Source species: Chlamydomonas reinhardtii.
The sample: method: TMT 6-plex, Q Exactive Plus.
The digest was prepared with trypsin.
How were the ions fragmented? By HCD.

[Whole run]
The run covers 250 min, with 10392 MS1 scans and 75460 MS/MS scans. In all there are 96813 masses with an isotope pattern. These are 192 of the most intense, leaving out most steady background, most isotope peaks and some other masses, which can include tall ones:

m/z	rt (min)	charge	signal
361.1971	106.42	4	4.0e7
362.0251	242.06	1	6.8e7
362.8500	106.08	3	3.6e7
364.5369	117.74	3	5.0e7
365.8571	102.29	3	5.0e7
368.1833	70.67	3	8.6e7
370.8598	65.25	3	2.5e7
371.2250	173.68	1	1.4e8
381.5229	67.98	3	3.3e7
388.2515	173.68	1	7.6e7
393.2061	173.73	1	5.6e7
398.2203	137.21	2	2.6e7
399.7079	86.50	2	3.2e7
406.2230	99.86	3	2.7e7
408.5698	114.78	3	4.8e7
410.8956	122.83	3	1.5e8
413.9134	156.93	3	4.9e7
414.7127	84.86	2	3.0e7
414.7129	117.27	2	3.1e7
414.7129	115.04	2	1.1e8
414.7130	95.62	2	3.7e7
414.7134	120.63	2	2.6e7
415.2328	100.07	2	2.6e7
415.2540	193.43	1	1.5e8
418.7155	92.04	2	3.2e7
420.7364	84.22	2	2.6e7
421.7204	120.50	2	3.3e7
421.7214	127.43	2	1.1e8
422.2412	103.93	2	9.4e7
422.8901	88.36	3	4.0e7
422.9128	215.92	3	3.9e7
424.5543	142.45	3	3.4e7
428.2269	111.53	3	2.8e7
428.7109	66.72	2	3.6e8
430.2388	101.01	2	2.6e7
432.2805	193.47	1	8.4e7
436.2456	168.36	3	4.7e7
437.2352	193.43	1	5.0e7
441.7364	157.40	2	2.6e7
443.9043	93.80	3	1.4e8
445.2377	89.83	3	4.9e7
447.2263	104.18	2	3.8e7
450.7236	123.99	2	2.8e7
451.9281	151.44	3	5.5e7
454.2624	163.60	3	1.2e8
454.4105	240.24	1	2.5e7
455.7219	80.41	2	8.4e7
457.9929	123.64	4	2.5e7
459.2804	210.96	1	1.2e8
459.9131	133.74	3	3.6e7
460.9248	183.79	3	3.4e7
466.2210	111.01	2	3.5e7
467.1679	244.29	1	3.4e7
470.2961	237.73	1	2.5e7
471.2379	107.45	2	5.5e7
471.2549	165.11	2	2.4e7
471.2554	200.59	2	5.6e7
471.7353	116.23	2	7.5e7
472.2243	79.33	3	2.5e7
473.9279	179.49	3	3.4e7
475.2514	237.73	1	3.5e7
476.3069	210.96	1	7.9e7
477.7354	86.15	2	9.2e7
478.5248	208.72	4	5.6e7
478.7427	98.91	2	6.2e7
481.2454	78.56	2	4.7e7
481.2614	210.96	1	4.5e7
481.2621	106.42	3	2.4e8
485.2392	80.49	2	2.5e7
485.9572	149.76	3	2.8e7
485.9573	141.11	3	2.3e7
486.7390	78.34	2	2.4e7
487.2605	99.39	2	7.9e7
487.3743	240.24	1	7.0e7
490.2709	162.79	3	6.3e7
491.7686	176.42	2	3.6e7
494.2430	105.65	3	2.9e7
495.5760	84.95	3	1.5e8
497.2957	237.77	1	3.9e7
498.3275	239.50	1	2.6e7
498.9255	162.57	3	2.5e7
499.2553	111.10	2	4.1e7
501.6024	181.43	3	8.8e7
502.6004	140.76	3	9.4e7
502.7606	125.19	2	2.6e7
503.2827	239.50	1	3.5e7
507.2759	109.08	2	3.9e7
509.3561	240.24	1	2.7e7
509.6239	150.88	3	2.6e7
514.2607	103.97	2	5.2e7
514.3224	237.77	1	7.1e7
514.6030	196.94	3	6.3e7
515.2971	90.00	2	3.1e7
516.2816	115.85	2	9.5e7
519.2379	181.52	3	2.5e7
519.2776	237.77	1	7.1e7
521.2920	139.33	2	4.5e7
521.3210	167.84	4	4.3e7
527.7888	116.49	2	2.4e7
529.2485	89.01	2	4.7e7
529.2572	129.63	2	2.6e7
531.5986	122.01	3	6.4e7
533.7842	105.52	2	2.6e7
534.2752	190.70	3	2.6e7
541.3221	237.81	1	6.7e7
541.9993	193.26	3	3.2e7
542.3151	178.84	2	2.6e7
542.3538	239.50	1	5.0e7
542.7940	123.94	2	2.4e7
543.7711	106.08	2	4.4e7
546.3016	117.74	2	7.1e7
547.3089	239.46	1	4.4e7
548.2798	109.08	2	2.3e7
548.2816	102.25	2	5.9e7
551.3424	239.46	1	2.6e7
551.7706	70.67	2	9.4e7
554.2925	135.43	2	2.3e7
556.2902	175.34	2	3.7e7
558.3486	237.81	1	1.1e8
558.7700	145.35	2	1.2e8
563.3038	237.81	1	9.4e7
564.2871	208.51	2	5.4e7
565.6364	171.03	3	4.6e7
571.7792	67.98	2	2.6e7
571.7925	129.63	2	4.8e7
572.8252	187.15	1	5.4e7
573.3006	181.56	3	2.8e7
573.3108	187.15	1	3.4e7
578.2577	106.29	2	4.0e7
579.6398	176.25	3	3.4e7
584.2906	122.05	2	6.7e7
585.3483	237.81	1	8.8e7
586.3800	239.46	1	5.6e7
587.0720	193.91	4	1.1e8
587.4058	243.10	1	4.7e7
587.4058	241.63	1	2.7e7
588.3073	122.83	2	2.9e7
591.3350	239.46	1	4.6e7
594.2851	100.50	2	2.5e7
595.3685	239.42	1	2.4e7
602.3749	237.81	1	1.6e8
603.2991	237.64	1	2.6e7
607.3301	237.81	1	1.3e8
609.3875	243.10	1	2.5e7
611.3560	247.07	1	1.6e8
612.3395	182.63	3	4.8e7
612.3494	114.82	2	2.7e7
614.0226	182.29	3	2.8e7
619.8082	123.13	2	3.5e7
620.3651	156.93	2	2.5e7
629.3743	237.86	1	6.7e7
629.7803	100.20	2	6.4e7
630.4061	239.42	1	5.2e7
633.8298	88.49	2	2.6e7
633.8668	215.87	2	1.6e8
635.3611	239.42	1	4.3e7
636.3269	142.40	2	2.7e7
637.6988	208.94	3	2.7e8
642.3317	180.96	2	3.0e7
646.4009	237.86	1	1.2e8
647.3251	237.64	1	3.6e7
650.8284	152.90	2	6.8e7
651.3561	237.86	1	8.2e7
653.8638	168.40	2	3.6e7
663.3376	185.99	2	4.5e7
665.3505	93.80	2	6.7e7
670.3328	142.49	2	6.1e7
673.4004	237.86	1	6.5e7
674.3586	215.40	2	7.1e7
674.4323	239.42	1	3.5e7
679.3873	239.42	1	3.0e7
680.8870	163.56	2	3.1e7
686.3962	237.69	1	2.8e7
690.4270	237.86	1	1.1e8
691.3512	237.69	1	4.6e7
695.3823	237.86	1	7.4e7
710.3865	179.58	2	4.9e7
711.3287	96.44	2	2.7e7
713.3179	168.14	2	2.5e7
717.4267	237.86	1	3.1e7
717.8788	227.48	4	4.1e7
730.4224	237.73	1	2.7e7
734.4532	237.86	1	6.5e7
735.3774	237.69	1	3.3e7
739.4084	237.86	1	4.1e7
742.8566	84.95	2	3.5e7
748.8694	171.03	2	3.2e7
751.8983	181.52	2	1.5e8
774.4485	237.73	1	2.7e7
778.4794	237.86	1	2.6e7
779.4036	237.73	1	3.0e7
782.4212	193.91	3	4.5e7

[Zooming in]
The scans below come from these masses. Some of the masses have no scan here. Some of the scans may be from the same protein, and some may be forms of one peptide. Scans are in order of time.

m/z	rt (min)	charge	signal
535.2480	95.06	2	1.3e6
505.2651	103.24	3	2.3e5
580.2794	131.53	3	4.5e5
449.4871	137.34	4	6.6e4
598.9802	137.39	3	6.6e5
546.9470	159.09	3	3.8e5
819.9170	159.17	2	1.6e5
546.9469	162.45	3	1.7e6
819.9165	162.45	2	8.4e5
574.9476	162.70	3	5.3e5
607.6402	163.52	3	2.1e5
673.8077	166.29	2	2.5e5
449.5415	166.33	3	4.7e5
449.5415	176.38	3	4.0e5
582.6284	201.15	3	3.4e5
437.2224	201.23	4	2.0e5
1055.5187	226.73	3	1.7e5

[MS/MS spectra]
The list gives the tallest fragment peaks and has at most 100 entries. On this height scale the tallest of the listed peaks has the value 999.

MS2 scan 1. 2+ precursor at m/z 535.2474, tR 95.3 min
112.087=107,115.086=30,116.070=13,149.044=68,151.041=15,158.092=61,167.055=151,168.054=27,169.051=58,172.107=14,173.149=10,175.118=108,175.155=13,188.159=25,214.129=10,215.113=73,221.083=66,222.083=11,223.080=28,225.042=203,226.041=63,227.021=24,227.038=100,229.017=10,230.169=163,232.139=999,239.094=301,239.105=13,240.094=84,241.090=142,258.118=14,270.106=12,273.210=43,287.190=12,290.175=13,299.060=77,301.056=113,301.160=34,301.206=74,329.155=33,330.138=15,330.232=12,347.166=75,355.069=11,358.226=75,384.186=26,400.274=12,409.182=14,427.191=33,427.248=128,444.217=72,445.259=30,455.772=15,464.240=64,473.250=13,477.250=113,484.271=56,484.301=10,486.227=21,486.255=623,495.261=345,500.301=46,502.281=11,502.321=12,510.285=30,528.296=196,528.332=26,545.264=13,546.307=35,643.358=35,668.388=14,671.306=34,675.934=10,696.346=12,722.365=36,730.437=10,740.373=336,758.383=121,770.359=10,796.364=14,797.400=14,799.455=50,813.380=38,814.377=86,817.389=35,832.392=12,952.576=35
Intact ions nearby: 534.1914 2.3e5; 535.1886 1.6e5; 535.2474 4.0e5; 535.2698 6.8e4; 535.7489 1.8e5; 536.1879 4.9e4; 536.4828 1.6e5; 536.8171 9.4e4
Sequence: (+229.16)-AGS(+79.97)TPDGR - weak / (+229.16)-AGST(+79.97)PDGR - weak
These differ only in where the modification sits.
Fragment assignments, assuming the first:
232.14  y2
486.26  p-98(2+)
740.37  b6-98
528.30  b4-98
230.17  whole tag
427.25  b3-98
175.12  y1
112.09  imm. R-17
358.23  b2
347.17  y3
301.21  b1
215.11  y2-17
444.22  y4
158.09  y1-17
273.21  a1
671.31  y7-98
329.16  y3-18
427.19  y4-17
330.14  y3-17
797.40  b7-98
545.26  y5
330.23  a2
270.11  int(PDG)
214.13  y2-18

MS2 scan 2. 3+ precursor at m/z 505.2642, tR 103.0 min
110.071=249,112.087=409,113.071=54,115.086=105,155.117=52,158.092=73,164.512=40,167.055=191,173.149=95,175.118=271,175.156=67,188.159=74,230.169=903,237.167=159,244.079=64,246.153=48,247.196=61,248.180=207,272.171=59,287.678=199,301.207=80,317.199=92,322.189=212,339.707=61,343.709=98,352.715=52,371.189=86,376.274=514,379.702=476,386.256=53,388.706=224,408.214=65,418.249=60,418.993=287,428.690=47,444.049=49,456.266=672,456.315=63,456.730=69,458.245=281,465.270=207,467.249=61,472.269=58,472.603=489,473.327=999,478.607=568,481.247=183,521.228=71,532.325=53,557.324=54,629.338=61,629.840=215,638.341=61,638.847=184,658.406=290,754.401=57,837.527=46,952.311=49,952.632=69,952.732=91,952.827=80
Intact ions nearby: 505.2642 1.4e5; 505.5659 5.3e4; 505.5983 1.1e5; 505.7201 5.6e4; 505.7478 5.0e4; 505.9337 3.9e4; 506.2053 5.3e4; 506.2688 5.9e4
Sequence: (+229.16)-STRS(+79.97)DGQPK(+229.16) - very strong
Fragment assignments:
473.33  y2
230.17  whole tag
376.27  y1
472.60  p-98(3+)
379.70  b5-98(2+)
112.09  imm. R-17
658.41  y4
322.19  b4-98(2+)
287.68  b3(2+)
237.17  y2(2+)
317.20  b1
521.23  b7(2+)
408.21  b6-98(2+)
418.25  b2
557.32  b3-17
428.69  b5(2+)

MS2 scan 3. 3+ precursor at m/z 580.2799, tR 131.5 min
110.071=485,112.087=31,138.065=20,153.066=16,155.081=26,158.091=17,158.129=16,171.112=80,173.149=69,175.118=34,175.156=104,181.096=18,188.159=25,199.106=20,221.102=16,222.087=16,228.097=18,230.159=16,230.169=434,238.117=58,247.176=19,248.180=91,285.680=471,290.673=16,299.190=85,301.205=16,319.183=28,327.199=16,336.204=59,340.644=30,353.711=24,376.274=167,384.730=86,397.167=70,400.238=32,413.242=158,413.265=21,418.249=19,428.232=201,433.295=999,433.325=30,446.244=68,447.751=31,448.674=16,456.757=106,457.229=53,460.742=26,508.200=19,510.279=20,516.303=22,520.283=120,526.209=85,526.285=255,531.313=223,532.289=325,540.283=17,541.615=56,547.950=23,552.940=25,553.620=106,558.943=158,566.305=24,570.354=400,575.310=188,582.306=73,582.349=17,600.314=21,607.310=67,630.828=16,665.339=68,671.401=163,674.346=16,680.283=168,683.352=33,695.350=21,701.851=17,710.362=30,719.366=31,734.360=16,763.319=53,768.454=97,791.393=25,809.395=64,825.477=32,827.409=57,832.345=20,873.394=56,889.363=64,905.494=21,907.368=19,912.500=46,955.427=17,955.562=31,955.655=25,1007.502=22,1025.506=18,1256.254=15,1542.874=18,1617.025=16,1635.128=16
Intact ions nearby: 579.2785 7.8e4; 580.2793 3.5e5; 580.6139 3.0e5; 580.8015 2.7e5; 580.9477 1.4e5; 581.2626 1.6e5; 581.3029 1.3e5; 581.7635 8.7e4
Sequence: (+229.16)-S(+79.97)EPGM(+15.99)SGPTHGK(+229.16) - very strong
Fragment assignments:
433.30  y2
110.07  imm. H
285.68  y3(2+)
230.17  whole tag
570.35  y3
428.23  b2-98
575.31  y10-64(2+)
680.28  b4
376.27  y1
671.40  y4
558.94  p-64(3+)
413.24  y6(2+)
456.76  y7(2+)
768.45  y5
384.73  y5(2+)
526.21  b2
171.11  int(PT-28)
582.31  b4-98
397.17  b1
607.31  y10(2+)
336.20  y4(2+)
873.39  b7-98
763.32  b5-64
912.50  y7
825.48  y6
447.75  y7-18(2+)
155.08  int(PG)
199.11  int(PT)
907.37  b7-64
508.20  b2-18
181.10  int(PT-18)
327.20  y4-18(2+)

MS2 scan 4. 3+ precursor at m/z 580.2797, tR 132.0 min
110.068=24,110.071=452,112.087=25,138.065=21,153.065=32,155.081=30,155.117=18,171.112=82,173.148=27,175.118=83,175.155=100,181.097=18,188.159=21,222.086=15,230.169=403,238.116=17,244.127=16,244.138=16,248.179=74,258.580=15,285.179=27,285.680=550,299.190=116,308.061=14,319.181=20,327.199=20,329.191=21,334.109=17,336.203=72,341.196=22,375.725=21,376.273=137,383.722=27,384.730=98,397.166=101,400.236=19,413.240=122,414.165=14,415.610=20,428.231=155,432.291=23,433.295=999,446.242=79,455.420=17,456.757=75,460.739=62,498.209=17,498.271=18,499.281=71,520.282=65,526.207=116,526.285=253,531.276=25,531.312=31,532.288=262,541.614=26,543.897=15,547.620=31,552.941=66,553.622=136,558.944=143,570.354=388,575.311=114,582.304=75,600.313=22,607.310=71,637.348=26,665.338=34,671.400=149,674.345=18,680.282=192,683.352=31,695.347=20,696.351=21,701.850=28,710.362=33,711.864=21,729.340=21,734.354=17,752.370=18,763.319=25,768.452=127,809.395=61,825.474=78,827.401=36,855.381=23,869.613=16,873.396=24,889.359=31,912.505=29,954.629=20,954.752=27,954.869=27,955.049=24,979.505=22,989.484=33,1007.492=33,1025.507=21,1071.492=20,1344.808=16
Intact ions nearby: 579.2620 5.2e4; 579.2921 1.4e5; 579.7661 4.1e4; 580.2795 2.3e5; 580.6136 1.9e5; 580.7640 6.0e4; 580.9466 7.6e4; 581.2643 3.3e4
Same precursor as scan 3. Recurring here: that scan's y4(2+), y5, y5(2+), y6, y6(2+), y7, y7(2+) and y10(2+).
Sequence: (+229.16)-S(+79.97)EPGM(+15.99)SGPTHGK(+229.16) - very strong
Fragment assignments:
433.30  y2
285.68  y3(2+)
110.07  imm. H
230.17  whole tag
570.35  y3
680.28  b4
428.23  b2-98
671.40  y4
558.94  p-64(3+)
376.27  y1
768.45  y5
413.24  y6(2+)
526.21  b2
575.31  y10-64(2+)
397.17  b1
384.73  y5(2+)
825.47  y6
582.30  b4-98
456.76  y7(2+)
336.20  y4(2+)
607.31  y10(2+)
547.62  p-98(3+)
155.08  int(PG)
912.51  y7
763.32  b5-64
873.40  b7-98
729.34  b5-98
375.73  y5-18(2+)
1071.49  b9-98
327.20  y4-18(2+)
498.21  a2

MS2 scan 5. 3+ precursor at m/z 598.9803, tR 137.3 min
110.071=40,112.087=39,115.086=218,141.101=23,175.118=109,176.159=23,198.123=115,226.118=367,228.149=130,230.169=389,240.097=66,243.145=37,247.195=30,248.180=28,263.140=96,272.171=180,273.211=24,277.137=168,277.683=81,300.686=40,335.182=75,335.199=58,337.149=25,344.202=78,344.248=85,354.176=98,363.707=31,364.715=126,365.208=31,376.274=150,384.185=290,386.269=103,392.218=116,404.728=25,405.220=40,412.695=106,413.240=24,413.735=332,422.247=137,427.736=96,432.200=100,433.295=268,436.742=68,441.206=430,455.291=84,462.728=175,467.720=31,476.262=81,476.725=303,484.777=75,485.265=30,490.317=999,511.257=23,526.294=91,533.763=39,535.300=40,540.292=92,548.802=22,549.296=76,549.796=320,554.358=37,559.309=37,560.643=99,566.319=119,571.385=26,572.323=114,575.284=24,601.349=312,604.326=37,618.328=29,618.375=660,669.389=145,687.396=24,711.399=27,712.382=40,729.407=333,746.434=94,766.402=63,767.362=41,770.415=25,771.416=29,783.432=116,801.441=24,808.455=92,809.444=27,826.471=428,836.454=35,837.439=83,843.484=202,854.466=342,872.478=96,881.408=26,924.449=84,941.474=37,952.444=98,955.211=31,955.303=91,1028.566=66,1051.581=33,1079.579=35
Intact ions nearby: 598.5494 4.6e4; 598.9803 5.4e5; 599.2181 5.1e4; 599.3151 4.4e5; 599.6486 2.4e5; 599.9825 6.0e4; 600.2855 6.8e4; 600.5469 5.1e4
Sequence: (+229.16)-RS(+79.97)VDGGAPQQGGK(+229.16) - very strong
Fragment assignments:
490.32  y3
618.38  y4
441.21  b6(2+)
230.17  whole tag
226.12  int(PQ)
854.47  b7-98
729.41  y5-17
413.74  y6-17(2+)
601.35  y4-17
476.73  b7(2+)
384.19  b4(2+)
433.30  y2
843.48  y6
277.14  b2(2+)
376.27  y1
669.39  b4-98
422.25  y6(2+)
228.15  b2-98(2+)
566.32  p-98(3+)
783.43  b6-98
392.22  b6-98(2+)
198.12  int(PQ-28)
412.70  b5(2+)
386.27  b1
432.20  b6-18(2+)
354.18  int(PQQ)
952.44  b7
427.74  b7-98(2+)
746.43  y5
540.29  b9-98(2+)
924.45  a7
455.29  b2-98
277.68  b3-98(2+)
476.26  b8-98(2+)
1028.57  y9
335.20  b4-98(2+)
767.36  b4
112.09  imm. R-17
604.33  b10-98(2+)
554.36  b3-98
1079.58  b9-98
365.21  y5-17(2+)
363.71  b5-98(2+)
467.72  b7-18(2+)
881.41  b6

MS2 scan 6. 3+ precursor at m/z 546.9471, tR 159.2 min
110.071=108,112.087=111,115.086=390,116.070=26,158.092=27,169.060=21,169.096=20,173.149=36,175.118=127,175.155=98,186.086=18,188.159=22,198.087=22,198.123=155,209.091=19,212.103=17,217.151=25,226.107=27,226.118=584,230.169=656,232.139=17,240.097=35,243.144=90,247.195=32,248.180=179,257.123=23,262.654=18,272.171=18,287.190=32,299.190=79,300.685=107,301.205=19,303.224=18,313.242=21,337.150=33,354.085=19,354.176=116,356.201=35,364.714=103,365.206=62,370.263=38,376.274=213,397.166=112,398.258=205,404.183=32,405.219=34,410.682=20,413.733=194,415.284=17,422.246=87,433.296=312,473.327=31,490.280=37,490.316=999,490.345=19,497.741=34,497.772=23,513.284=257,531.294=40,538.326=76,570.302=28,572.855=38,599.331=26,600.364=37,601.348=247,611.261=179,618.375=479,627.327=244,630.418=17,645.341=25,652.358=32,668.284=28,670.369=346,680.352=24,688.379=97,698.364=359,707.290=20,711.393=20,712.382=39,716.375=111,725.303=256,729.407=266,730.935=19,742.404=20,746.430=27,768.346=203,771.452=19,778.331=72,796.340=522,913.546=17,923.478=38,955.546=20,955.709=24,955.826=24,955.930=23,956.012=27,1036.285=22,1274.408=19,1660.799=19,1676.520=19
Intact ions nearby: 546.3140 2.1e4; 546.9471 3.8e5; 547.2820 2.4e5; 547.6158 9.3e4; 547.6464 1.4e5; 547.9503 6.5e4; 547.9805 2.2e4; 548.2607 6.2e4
Compared with scan 5, this peptide measures about 156.10 Da lighter. The peaks in common include scan 5's y1, y2, y3, y4, y5 and y6(2+). Moved by the same mass: that scan's b4 to 611.26 (b3 here), b6 to 725.30 (b5 here), b7 to 796.34 (b6 here).
Sequence: (+229.16)-S(+79.97)VDGGAPQQGGK(+229.16) - very strong
Fragment assignments:
490.32  y3
230.17  whole tag
226.12  int(PQ)
796.34  b6
618.38  y4
698.36  b6-98
433.30  y2
729.41  y5-17
513.28  b3-98
725.30  b5
601.35  y4-17
627.33  b5-98
376.27  y1
398.26  b2-98
768.35  a6
413.73  y6-17(2+)
611.26  b3
198.12  int(PQ-28)
354.18  int(PQQ)
397.17  b1
422.25  y6(2+)
778.33  b6-18
365.21  y5-17(2+)
923.48  b8-98
600.36  y4-18
570.30  b4-98
668.28  b4
746.43  y5
158.09  int(QG-28)
217.15  y2(2+)
257.12  int(QQ)
169.10  int(AP)
707.29  b5-18
186.09  int(QG)
415.28  y2-18

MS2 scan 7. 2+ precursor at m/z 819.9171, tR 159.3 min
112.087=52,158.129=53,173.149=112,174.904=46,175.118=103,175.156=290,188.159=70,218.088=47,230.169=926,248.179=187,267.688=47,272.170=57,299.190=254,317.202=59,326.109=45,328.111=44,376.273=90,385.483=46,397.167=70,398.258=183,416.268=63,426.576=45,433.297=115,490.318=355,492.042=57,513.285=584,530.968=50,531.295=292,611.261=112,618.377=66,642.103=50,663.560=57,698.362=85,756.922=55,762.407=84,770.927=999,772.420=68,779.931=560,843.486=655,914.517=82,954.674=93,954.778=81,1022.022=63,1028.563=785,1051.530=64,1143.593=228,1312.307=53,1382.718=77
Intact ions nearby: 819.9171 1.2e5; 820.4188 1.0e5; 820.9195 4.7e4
The same neutral mass as scan 6, in a different charge state and at about the same time. Recurring here: scan 6's b1, b3, y1, y2, y3 and y4.
Sequence: (+229.16)-S(+79.97)VDGGAPQQGGK(+229.16) - very strong
Fragment assignments:
770.93  p-98(2+)
230.17  whole tag
1028.56  y9
843.49  y6
513.29  b3-98
490.32  y3
1143.59  y10
398.26  b2-98
433.30  y2
611.26  b3
376.27  y1
698.36  b6-98
914.52  y7
397.17  b1
618.38  y4
1051.53  b9-98
416.27  y2-17

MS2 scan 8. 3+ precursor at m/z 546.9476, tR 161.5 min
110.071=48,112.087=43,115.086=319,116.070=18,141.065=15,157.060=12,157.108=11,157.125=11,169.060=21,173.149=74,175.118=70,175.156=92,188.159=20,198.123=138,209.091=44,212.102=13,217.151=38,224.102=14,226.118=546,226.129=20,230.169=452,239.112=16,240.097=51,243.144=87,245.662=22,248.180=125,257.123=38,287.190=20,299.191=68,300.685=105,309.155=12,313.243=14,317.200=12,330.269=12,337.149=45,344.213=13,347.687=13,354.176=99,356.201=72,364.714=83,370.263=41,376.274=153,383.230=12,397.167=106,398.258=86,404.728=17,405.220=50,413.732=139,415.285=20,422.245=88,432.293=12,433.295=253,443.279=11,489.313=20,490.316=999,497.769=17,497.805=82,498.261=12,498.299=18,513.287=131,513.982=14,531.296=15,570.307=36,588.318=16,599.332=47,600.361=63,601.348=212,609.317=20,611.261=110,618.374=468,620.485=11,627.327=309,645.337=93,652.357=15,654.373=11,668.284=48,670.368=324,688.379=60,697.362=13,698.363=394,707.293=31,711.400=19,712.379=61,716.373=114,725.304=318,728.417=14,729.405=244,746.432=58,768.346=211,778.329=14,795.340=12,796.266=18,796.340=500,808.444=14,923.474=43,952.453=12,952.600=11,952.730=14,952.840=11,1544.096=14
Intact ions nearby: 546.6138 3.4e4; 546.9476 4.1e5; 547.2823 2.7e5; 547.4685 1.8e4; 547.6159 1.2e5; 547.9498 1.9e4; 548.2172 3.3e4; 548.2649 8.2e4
Same neutral mass as scan 7, in a different charge state, but 2 min later. Shared peaks include that scan's b1, b3, y1, y2, y3 and y4.
Sequence: (+229.16)-S(+79.97)VDGGAPQQGGK(+229.16) - very strong
Fragment assignments:
490.32  y3
226.12  int(PQ)
796.34  b6
618.37  y4
230.17  whole tag
698.36  b6-98
725.30  b5
627.33  b5-98
433.30  y2
729.41  y5-17
601.35  y4-17
768.35  a6
376.27  y1
413.73  y6-17(2+)
198.12  int(PQ-28)
513.29  b3-98
611.26  b3
397.17  b1
354.18  int(PQQ)
422.25  y6(2+)
398.26  b2-98
600.36  y4-18
746.43  y5
668.28  b4
923.47  b8-98
257.12  int(QQ)
217.15  y2(2+)
570.31  b4-98
707.29  b5-18
245.66  y3(2+)
415.29  y2-18
778.33  b6-18

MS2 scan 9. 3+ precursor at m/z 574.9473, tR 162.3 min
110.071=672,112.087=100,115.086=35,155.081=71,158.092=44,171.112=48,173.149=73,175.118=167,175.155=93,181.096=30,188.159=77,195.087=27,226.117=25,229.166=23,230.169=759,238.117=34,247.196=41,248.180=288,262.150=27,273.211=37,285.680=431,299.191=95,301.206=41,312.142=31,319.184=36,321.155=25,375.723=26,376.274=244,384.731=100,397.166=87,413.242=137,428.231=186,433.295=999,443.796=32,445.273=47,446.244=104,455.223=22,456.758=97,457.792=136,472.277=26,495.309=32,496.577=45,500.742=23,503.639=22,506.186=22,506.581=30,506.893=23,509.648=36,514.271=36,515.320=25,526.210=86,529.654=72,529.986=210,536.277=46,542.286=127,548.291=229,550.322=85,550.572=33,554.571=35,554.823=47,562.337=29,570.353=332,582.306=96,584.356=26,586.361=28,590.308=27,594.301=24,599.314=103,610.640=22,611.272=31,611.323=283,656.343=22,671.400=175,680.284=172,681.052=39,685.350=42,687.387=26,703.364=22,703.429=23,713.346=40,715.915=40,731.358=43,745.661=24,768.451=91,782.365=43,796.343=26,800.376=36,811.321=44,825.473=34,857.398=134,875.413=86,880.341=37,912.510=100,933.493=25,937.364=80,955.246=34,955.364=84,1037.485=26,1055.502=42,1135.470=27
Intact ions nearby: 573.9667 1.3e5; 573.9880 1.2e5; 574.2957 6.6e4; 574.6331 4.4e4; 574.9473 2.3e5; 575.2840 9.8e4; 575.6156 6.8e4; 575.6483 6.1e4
Compared with scan 4, the neutral mass is about 16.00 Da lighter. Shared peaks include that scan's y3(2+), y4, y5, y5(2+), y6, y6(2+), y7 and y7(2+). Moved by the same mass, divided by the ion's charge: scan 4's y10(2+) to 599.31.
Sequence: (+229.16)-S(+79.97)EPGMSGPTHGK(+229.16) - very strong
Fragment assignments:
433.30  y2
230.17  whole tag
110.07  imm. H
285.68  y3(2+)
570.35  y3
376.27  y1
428.23  b2-98
671.40  y4
680.28  b4
413.24  y6(2+)
857.40  b7-98
542.29  p-98(3+)
599.31  y10(2+)
912.51  y7
384.73  y5(2+)
456.76  y7(2+)
582.31  b4-98
768.45  y5
397.17  b1
526.21  b2
955.36  b7
937.36  b7-18
155.08  int(PG)
811.32  b5
1055.50  b9-98
713.35  b5-98
880.34  b6-18
800.38  b6-98
825.47  y6
195.09  int(HG)
1135.47  b9-18
590.31  y10-18(2+)
375.72  y5-18(2+)

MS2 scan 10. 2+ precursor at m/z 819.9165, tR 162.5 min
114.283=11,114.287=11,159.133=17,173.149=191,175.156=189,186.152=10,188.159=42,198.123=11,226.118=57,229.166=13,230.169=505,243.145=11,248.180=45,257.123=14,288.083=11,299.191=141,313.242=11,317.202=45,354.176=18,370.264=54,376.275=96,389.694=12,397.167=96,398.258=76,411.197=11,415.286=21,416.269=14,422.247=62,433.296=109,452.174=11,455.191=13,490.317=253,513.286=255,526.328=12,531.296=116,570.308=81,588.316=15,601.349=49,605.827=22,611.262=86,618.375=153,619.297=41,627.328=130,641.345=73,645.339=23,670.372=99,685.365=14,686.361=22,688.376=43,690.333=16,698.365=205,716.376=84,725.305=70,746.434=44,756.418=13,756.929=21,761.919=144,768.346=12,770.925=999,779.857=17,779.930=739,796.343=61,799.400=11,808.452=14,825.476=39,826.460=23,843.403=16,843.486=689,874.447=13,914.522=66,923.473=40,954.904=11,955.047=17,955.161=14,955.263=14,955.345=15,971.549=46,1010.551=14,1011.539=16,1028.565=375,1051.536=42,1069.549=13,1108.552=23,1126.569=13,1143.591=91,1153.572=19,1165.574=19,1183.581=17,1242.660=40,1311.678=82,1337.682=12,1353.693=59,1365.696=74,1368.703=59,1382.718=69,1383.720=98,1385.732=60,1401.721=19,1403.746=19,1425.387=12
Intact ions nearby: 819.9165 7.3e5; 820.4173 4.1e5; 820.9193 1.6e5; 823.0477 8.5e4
Same neutral mass as scan 6, at another charge, but 3 min later. Recurring here: scan 6's b5, b6, y1, y2, y3, y4, y5 and y6(2+).
Sequence: (+229.16)-S(+79.97)VDGGAPQQGGK(+229.16) - very strong
Fragment assignments:
770.93  p-98(2+)
843.49  y6
230.17  whole tag
1028.57  y9
513.29  b3-98
490.32  y3
698.37  b6-98
618.38  y4
627.33  b5-98
433.30  y2
376.28  y1
397.17  b1
1143.59  y10
611.26  b3
570.31  b4-98
398.26  b2-98
725.31  b5
914.52  y7
422.25  y6(2+)
796.34  b6
226.12  int(PQ)
601.35  y4-17
971.55  y8
746.43  y5
1051.54  b9-98
923.47  b8-98
1242.66  y11
1108.55  b10-98
826.46  y6-17
415.29  y2-18
1165.57  b11-98
354.18  int(PQQ)
1011.54  y9-17
257.12  int(QQ)
416.27  y2-17
1126.57  y10-17
768.35  a6
198.12  int(PQ-28)
411.20  int(PQQG)

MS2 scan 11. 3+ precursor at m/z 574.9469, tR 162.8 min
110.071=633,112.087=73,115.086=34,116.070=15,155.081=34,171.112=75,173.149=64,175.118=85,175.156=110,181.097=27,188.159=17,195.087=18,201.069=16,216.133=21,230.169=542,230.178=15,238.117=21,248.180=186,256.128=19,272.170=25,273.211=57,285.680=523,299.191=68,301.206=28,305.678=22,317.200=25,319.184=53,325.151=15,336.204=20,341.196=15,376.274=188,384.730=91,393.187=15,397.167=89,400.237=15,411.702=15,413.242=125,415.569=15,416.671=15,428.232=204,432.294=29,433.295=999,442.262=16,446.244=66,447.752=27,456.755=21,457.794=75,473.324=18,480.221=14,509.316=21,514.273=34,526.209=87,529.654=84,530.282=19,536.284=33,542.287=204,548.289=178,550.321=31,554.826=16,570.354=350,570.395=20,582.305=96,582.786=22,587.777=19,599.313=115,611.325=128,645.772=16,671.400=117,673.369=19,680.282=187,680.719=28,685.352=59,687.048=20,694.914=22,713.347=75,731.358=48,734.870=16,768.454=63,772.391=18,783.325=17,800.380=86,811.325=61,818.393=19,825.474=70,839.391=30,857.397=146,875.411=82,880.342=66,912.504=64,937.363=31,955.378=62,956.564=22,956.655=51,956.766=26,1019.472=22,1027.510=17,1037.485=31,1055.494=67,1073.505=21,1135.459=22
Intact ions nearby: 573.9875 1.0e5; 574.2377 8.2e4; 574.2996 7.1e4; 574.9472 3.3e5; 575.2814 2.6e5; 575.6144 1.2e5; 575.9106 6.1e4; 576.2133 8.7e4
Same precursor as scan 9. Recurring here: scan 9's y4, y5, y5(2+), y6, y6(2+), y7, y7(2+) and y10(2+).
Sequence: (+229.16)-S(+79.97)EPGMSGPTHGK(+229.16) - very strong
Fragment assignments:
433.30  y2
110.07  imm. H
230.17  whole tag
285.68  y3(2+)
570.35  y3
428.23  b2-98
542.29  p-98(3+)
376.27  y1
680.28  b4
857.40  b7-98
413.24  y6(2+)
671.40  y4
599.31  y10(2+)
582.31  b4-98
384.73  y5(2+)
397.17  b1
526.21  b2
800.38  b6-98
713.35  b5-98
825.47  y6
1055.49  b9-98
880.34  b6-18
912.50  y7
768.45  y5
955.38  b7
811.33  b5
155.08  int(PG)
937.36  b7-18
447.75  y7-18(2+)
1135.46  b9-18
456.76  y7(2+)
238.12  int(GPT-18)
336.20  y4(2+)
256.13  int(GPT)
195.09  int(HG)
783.33  a5
645.77  b10(2+)
393.19  int(GPTH)

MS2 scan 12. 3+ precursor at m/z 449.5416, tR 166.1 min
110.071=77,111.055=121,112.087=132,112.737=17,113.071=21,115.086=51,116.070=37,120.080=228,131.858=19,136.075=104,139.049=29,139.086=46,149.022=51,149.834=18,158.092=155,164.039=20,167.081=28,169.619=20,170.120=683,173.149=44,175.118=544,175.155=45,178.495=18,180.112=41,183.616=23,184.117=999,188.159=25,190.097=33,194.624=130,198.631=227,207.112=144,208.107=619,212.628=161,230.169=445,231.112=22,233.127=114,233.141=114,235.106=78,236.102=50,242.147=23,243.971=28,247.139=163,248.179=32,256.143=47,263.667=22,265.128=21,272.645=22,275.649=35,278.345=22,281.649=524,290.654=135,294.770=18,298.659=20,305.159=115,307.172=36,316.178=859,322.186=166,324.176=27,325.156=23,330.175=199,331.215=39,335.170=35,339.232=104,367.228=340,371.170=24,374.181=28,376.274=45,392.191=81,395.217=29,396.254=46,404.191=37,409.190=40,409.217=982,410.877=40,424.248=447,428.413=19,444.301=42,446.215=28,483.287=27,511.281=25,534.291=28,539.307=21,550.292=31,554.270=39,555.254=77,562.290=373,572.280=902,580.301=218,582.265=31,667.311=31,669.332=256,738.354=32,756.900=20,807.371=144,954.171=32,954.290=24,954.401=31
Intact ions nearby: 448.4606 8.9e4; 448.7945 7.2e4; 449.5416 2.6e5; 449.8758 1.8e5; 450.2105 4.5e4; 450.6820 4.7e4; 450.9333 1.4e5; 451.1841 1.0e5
Sequence: (+229.16)-HGSS(+79.97)PYSFR - strong
Fragment assignments:
184.12  b1(2+)
409.22  y3
572.28  y4
175.12  y1
424.25  b2
230.17  whole tag
367.23  b1
669.33  y5
120.08  imm. F
580.30  b4-98
322.19  y2
247.14  b3-18(2+)
212.63  b2(2+)
158.09  y1-17
207.11  int(SF-28)
290.65  b4-98(2+)
112.09  imm. R-17
305.16  y2-17
339.23  a1
136.08  imm. Y
392.19  y3-17
235.11  int(SF)
555.25  y4-17
110.07  imm. H
256.14  b3(2+)
396.25  a2
554.27  y4-18
335.17  y5(2+)
738.35  y6-98
483.29  a3
511.28  b3

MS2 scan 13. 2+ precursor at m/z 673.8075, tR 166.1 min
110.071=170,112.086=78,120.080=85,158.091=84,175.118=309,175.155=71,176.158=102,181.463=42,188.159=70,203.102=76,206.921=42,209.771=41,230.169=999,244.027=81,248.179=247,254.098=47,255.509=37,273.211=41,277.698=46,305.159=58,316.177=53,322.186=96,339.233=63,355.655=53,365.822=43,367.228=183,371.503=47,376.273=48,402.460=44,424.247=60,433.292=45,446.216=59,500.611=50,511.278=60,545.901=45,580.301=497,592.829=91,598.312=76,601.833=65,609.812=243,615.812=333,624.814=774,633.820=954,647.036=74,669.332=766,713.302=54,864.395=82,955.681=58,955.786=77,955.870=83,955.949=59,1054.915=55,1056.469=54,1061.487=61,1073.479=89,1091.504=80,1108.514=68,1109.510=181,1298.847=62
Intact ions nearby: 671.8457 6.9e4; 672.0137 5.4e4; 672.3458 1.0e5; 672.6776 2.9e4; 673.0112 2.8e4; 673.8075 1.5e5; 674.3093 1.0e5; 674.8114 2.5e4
Same neutral mass as scan 12, in a different charge state and at about the same time. Recurring here: scan 12's b1, b2, b3, y1, y2 and y5.
Sequence: (+229.16)-HGSS(+79.97)PYSFR - strong
Fragment assignments:
230.17  whole tag
624.81  p-98(2+)
669.33  y5
580.30  b4-98
175.12  y1
367.23  b1
110.07  imm. H
322.19  y2
120.08  imm. F
158.09  y1-17
112.09  imm. R-17
339.23  a1
511.28  b3
424.25  b2
305.16  y2-17

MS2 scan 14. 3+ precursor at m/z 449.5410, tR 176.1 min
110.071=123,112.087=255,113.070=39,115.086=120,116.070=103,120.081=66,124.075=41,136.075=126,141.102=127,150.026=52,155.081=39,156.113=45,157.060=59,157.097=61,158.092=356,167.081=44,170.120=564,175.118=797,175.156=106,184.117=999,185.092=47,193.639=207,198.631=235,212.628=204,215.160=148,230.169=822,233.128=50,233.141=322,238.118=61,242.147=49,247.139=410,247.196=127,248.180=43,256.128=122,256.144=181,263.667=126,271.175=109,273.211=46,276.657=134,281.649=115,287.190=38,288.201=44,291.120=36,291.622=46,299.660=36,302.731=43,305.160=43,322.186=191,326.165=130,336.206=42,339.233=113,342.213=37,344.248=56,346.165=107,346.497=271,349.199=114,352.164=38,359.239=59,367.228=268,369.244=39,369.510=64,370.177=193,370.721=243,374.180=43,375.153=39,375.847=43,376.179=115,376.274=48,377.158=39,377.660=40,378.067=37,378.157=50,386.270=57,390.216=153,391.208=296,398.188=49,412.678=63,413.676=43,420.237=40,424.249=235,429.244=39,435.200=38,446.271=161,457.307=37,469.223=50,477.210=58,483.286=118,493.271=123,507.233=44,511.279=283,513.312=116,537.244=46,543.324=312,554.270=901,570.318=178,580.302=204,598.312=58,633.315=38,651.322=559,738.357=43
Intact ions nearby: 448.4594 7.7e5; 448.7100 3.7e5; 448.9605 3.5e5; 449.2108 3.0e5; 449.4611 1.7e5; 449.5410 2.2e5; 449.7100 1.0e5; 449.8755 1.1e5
Same neutral mass as scan 13, in a different charge state, but 10 min later. A modification may sit on another residue here, which would move the fragments between the two sites. Recurring here: that scan's b1, b2, b3, y1 and y2.
Sequence: (+229.16)-HGSSPYS(+79.97)FR - very strong
Fragment assignments:
184.12  b1(2+)
554.27  y4-98
230.17  whole tag
175.12  y1
651.32  y5-98
247.14  b3-18(2+)
158.09  y1-17
391.21  y3-98
511.28  b3
367.23  b1
112.09  imm. R-17
424.25  b2
212.63  b2(2+)
580.30  b4-18
322.19  y2
256.14  b3(2+)
570.32  a4
326.17  y5-98(2+)
136.08  imm. Y
493.27  b3-18
110.07  imm. H
483.29  a3
339.23  a1
120.08  imm. F
157.10  int(SP-28)
598.31  b4
185.09  int(SP)
167.08  int(SP-18)
305.16  y2-17
738.36  y6-98
375.15  y5(2+)
299.66  b4(2+)

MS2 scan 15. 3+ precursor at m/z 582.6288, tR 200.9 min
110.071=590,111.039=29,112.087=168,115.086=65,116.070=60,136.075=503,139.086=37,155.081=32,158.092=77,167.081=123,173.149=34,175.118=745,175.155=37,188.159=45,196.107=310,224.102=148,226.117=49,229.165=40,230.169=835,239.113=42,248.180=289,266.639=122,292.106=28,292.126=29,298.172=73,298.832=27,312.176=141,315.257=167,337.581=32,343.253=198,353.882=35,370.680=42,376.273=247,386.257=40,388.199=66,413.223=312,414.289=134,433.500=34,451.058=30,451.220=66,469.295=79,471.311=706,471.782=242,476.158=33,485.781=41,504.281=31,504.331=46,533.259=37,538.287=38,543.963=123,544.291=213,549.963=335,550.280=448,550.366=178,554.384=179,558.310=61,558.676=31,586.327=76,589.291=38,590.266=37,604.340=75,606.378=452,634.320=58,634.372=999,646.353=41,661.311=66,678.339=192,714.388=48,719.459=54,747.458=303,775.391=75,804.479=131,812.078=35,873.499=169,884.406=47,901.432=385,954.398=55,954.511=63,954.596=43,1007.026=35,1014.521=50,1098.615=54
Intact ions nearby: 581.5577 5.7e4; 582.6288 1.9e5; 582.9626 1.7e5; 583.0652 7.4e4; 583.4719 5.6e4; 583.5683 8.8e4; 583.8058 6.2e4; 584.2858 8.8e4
Sequence: (+229.16)-LAGYLGS(+79.97)PQHTHR - very strong
Fragment assignments:
634.37  b4
230.17  whole tag
175.12  y1
471.31  b3
110.07  imm. H
136.08  imm. Y
606.38  a4
550.28  y4
901.43  y8-98
549.96  p-98(3+)
413.22  y3
747.46  b5
343.25  b1
678.34  y5
873.50  b7-98
112.09  imm. R-17
315.26  a1
312.18  y2
414.29  b2
804.48  b6
266.64  y4-18(2+)
158.09  y1-17
775.39  y6
451.22  y8-98(2+)
661.31  y5-17
388.20  y6(2+)
719.46  a5
1098.62  b9-98
1014.52  y9-98
226.12  int(PQ)
239.11  int(HT)
589.29  y10-98(2+)
533.26  y4-17
292.13  int(AGY)

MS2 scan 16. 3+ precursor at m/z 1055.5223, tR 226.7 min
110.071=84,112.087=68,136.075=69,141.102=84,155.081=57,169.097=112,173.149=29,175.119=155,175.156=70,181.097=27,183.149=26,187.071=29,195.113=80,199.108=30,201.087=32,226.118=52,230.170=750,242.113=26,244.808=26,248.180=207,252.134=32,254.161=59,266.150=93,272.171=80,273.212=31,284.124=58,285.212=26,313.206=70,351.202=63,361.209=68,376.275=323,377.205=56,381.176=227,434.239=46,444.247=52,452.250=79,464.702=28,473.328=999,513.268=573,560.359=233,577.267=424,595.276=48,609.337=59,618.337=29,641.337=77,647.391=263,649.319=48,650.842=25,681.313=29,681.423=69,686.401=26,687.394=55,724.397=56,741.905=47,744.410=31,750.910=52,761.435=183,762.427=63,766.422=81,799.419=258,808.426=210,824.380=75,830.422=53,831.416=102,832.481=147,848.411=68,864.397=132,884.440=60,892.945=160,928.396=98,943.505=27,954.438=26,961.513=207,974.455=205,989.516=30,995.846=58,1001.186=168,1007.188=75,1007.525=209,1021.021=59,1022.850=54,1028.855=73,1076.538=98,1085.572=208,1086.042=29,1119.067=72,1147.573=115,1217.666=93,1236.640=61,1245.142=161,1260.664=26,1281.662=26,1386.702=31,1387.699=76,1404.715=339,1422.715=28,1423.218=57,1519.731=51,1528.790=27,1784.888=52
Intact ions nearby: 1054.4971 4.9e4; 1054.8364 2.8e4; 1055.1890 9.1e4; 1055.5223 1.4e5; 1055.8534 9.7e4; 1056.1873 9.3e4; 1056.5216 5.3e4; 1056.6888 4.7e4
Sequence: (+229.16)-MM(+15.99)S(+79.97)PRPPGVTPPAN(+0.98)GSLADEANSSPK(+229.16) picked at isotope +1 - strong
Fragment assignments:
473.33  y2
230.17  whole tag
577.27  b3-98
1404.72  y12
376.28  y1
647.39  y4
560.36  y3
381.18  int(PPAN(+0.98))
961.51  y7
761.44  y5
1245.14  y23(2+)
892.95  y16(2+)
864.40  b5-64
1147.57  y9
169.10  int(PA)
831.42  b14-98(2+)
928.40  b5
1076.54  y8
266.15  int(PPA)
141.10  int(PA-28)
272.17  y3-17(2+)
195.11  int(PP)
452.25  int(PPGVT)
641.34  b10-98(2+)
1387.70  y12-17
112.09  imm. R-17
361.21  b1
351.20  int(PPGV)
1236.64  y23-17(2+)
884.44  y16-17(2+)
254.16  int(PR)
284.12  int(PAN(+0.98))
155.08  int(PG)
830.42  b5-98
1784.89  y16
444.25  b2-64
1519.73  y13
201.09  int(EA)
252.13  int(PPG)
1386.70  y12-18
744.41  y5-17
199.11  int(TP)
681.31  b10-18(2+)
187.07  int(AN(+0.98))
464.70  b5(2+)
943.51  y7-18
181.10  int(TP-18)
1260.66  y10
1281.66  b10-98

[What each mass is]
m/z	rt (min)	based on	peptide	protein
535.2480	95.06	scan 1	(+229.16)-AGS(+79.97)TPDGR (site uncertain)	Uncharacterized protein (A0A2K3D7C7)
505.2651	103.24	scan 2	(+229.16)-STRS(+79.97)DGQPK(+229.16)	Uncharacterized protein (A0A2K3D7C7)
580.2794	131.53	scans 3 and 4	(+229.16)-S(+79.97)EPGM(+15.99)SGPTHGK(+229.16)	Uncharacterized protein (A0A2K3D268)
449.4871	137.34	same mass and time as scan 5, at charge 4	(+229.16)-RS(+79.97)VDGGAPQQGGK(+229.16)	Uncharacterized protein (A0A2K3D268)
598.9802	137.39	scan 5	(+229.16)-RS(+79.97)VDGGAPQQGGK(+229.16)	Uncharacterized protein (A0A2K3D268)
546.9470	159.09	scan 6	(+229.16)-S(+79.97)VDGGAPQQGGK(+229.16)	Uncharacterized protein (A0A2K3D268)
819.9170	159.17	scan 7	(+229.16)-S(+79.97)VDGGAPQQGGK(+229.16)	Uncharacterized protein (A0A2K3D268)
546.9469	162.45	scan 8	(+229.16)-S(+79.97)VDGGAPQQGGK(+229.16)	Uncharacterized protein (A0A2K3D268)
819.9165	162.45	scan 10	(+229.16)-S(+79.97)VDGGAPQQGGK(+229.16)	Uncharacterized protein (A0A2K3D268)
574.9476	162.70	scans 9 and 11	(+229.16)-S(+79.97)EPGMSGPTHGK(+229.16)	Uncharacterized protein (A0A2K3D268)
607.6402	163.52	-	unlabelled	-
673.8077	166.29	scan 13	(+229.16)-HGSS(+79.97)PYSFR	Uncharacterized protein (A0A2K3D7C7)
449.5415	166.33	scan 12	(+229.16)-HGSS(+79.97)PYSFR	Uncharacterized protein (A0A2K3D7C7)
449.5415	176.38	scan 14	(+229.16)-HGSSPYS(+79.97)FR	Uncharacterized protein (A0A2K3D7C7)
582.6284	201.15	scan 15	(+229.16)-LAGYLGS(+79.97)PQHTHR	Uncharacterized protein (A0A2K3D268)
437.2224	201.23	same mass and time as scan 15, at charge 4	(+229.16)-LAGYLGS(+79.97)PQHTHR	Uncharacterized protein (A0A2K3D268)
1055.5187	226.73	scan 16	(+229.16)-MM(+15.99)S(+79.97)PRPPGVTPPAN(+0.98)GSLADEANSSPK(+229.16) picked at isotope +1	Uncharacterized protein (A0A2K3D268)

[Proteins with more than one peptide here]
- Scans 1, 2, 12, 13 and 14: 3 peptides of Uncharacterized protein (CHLRE_11g467582v5, A0A2K3D7C7). These scans cover residues 76-84, 90-97 and 173-181 of its 189 residues.
- Scans 3, 4, 5, 6, 7, 8, 9, 10, 11, 15 and 16: 5 peptides of Uncharacterized protein (CHLRE_12g489250v5, A0A2K3D268). These scans cover residues 210-222, 1057-1082, 1353-1364 and 1889-1901 of its 1924 residues.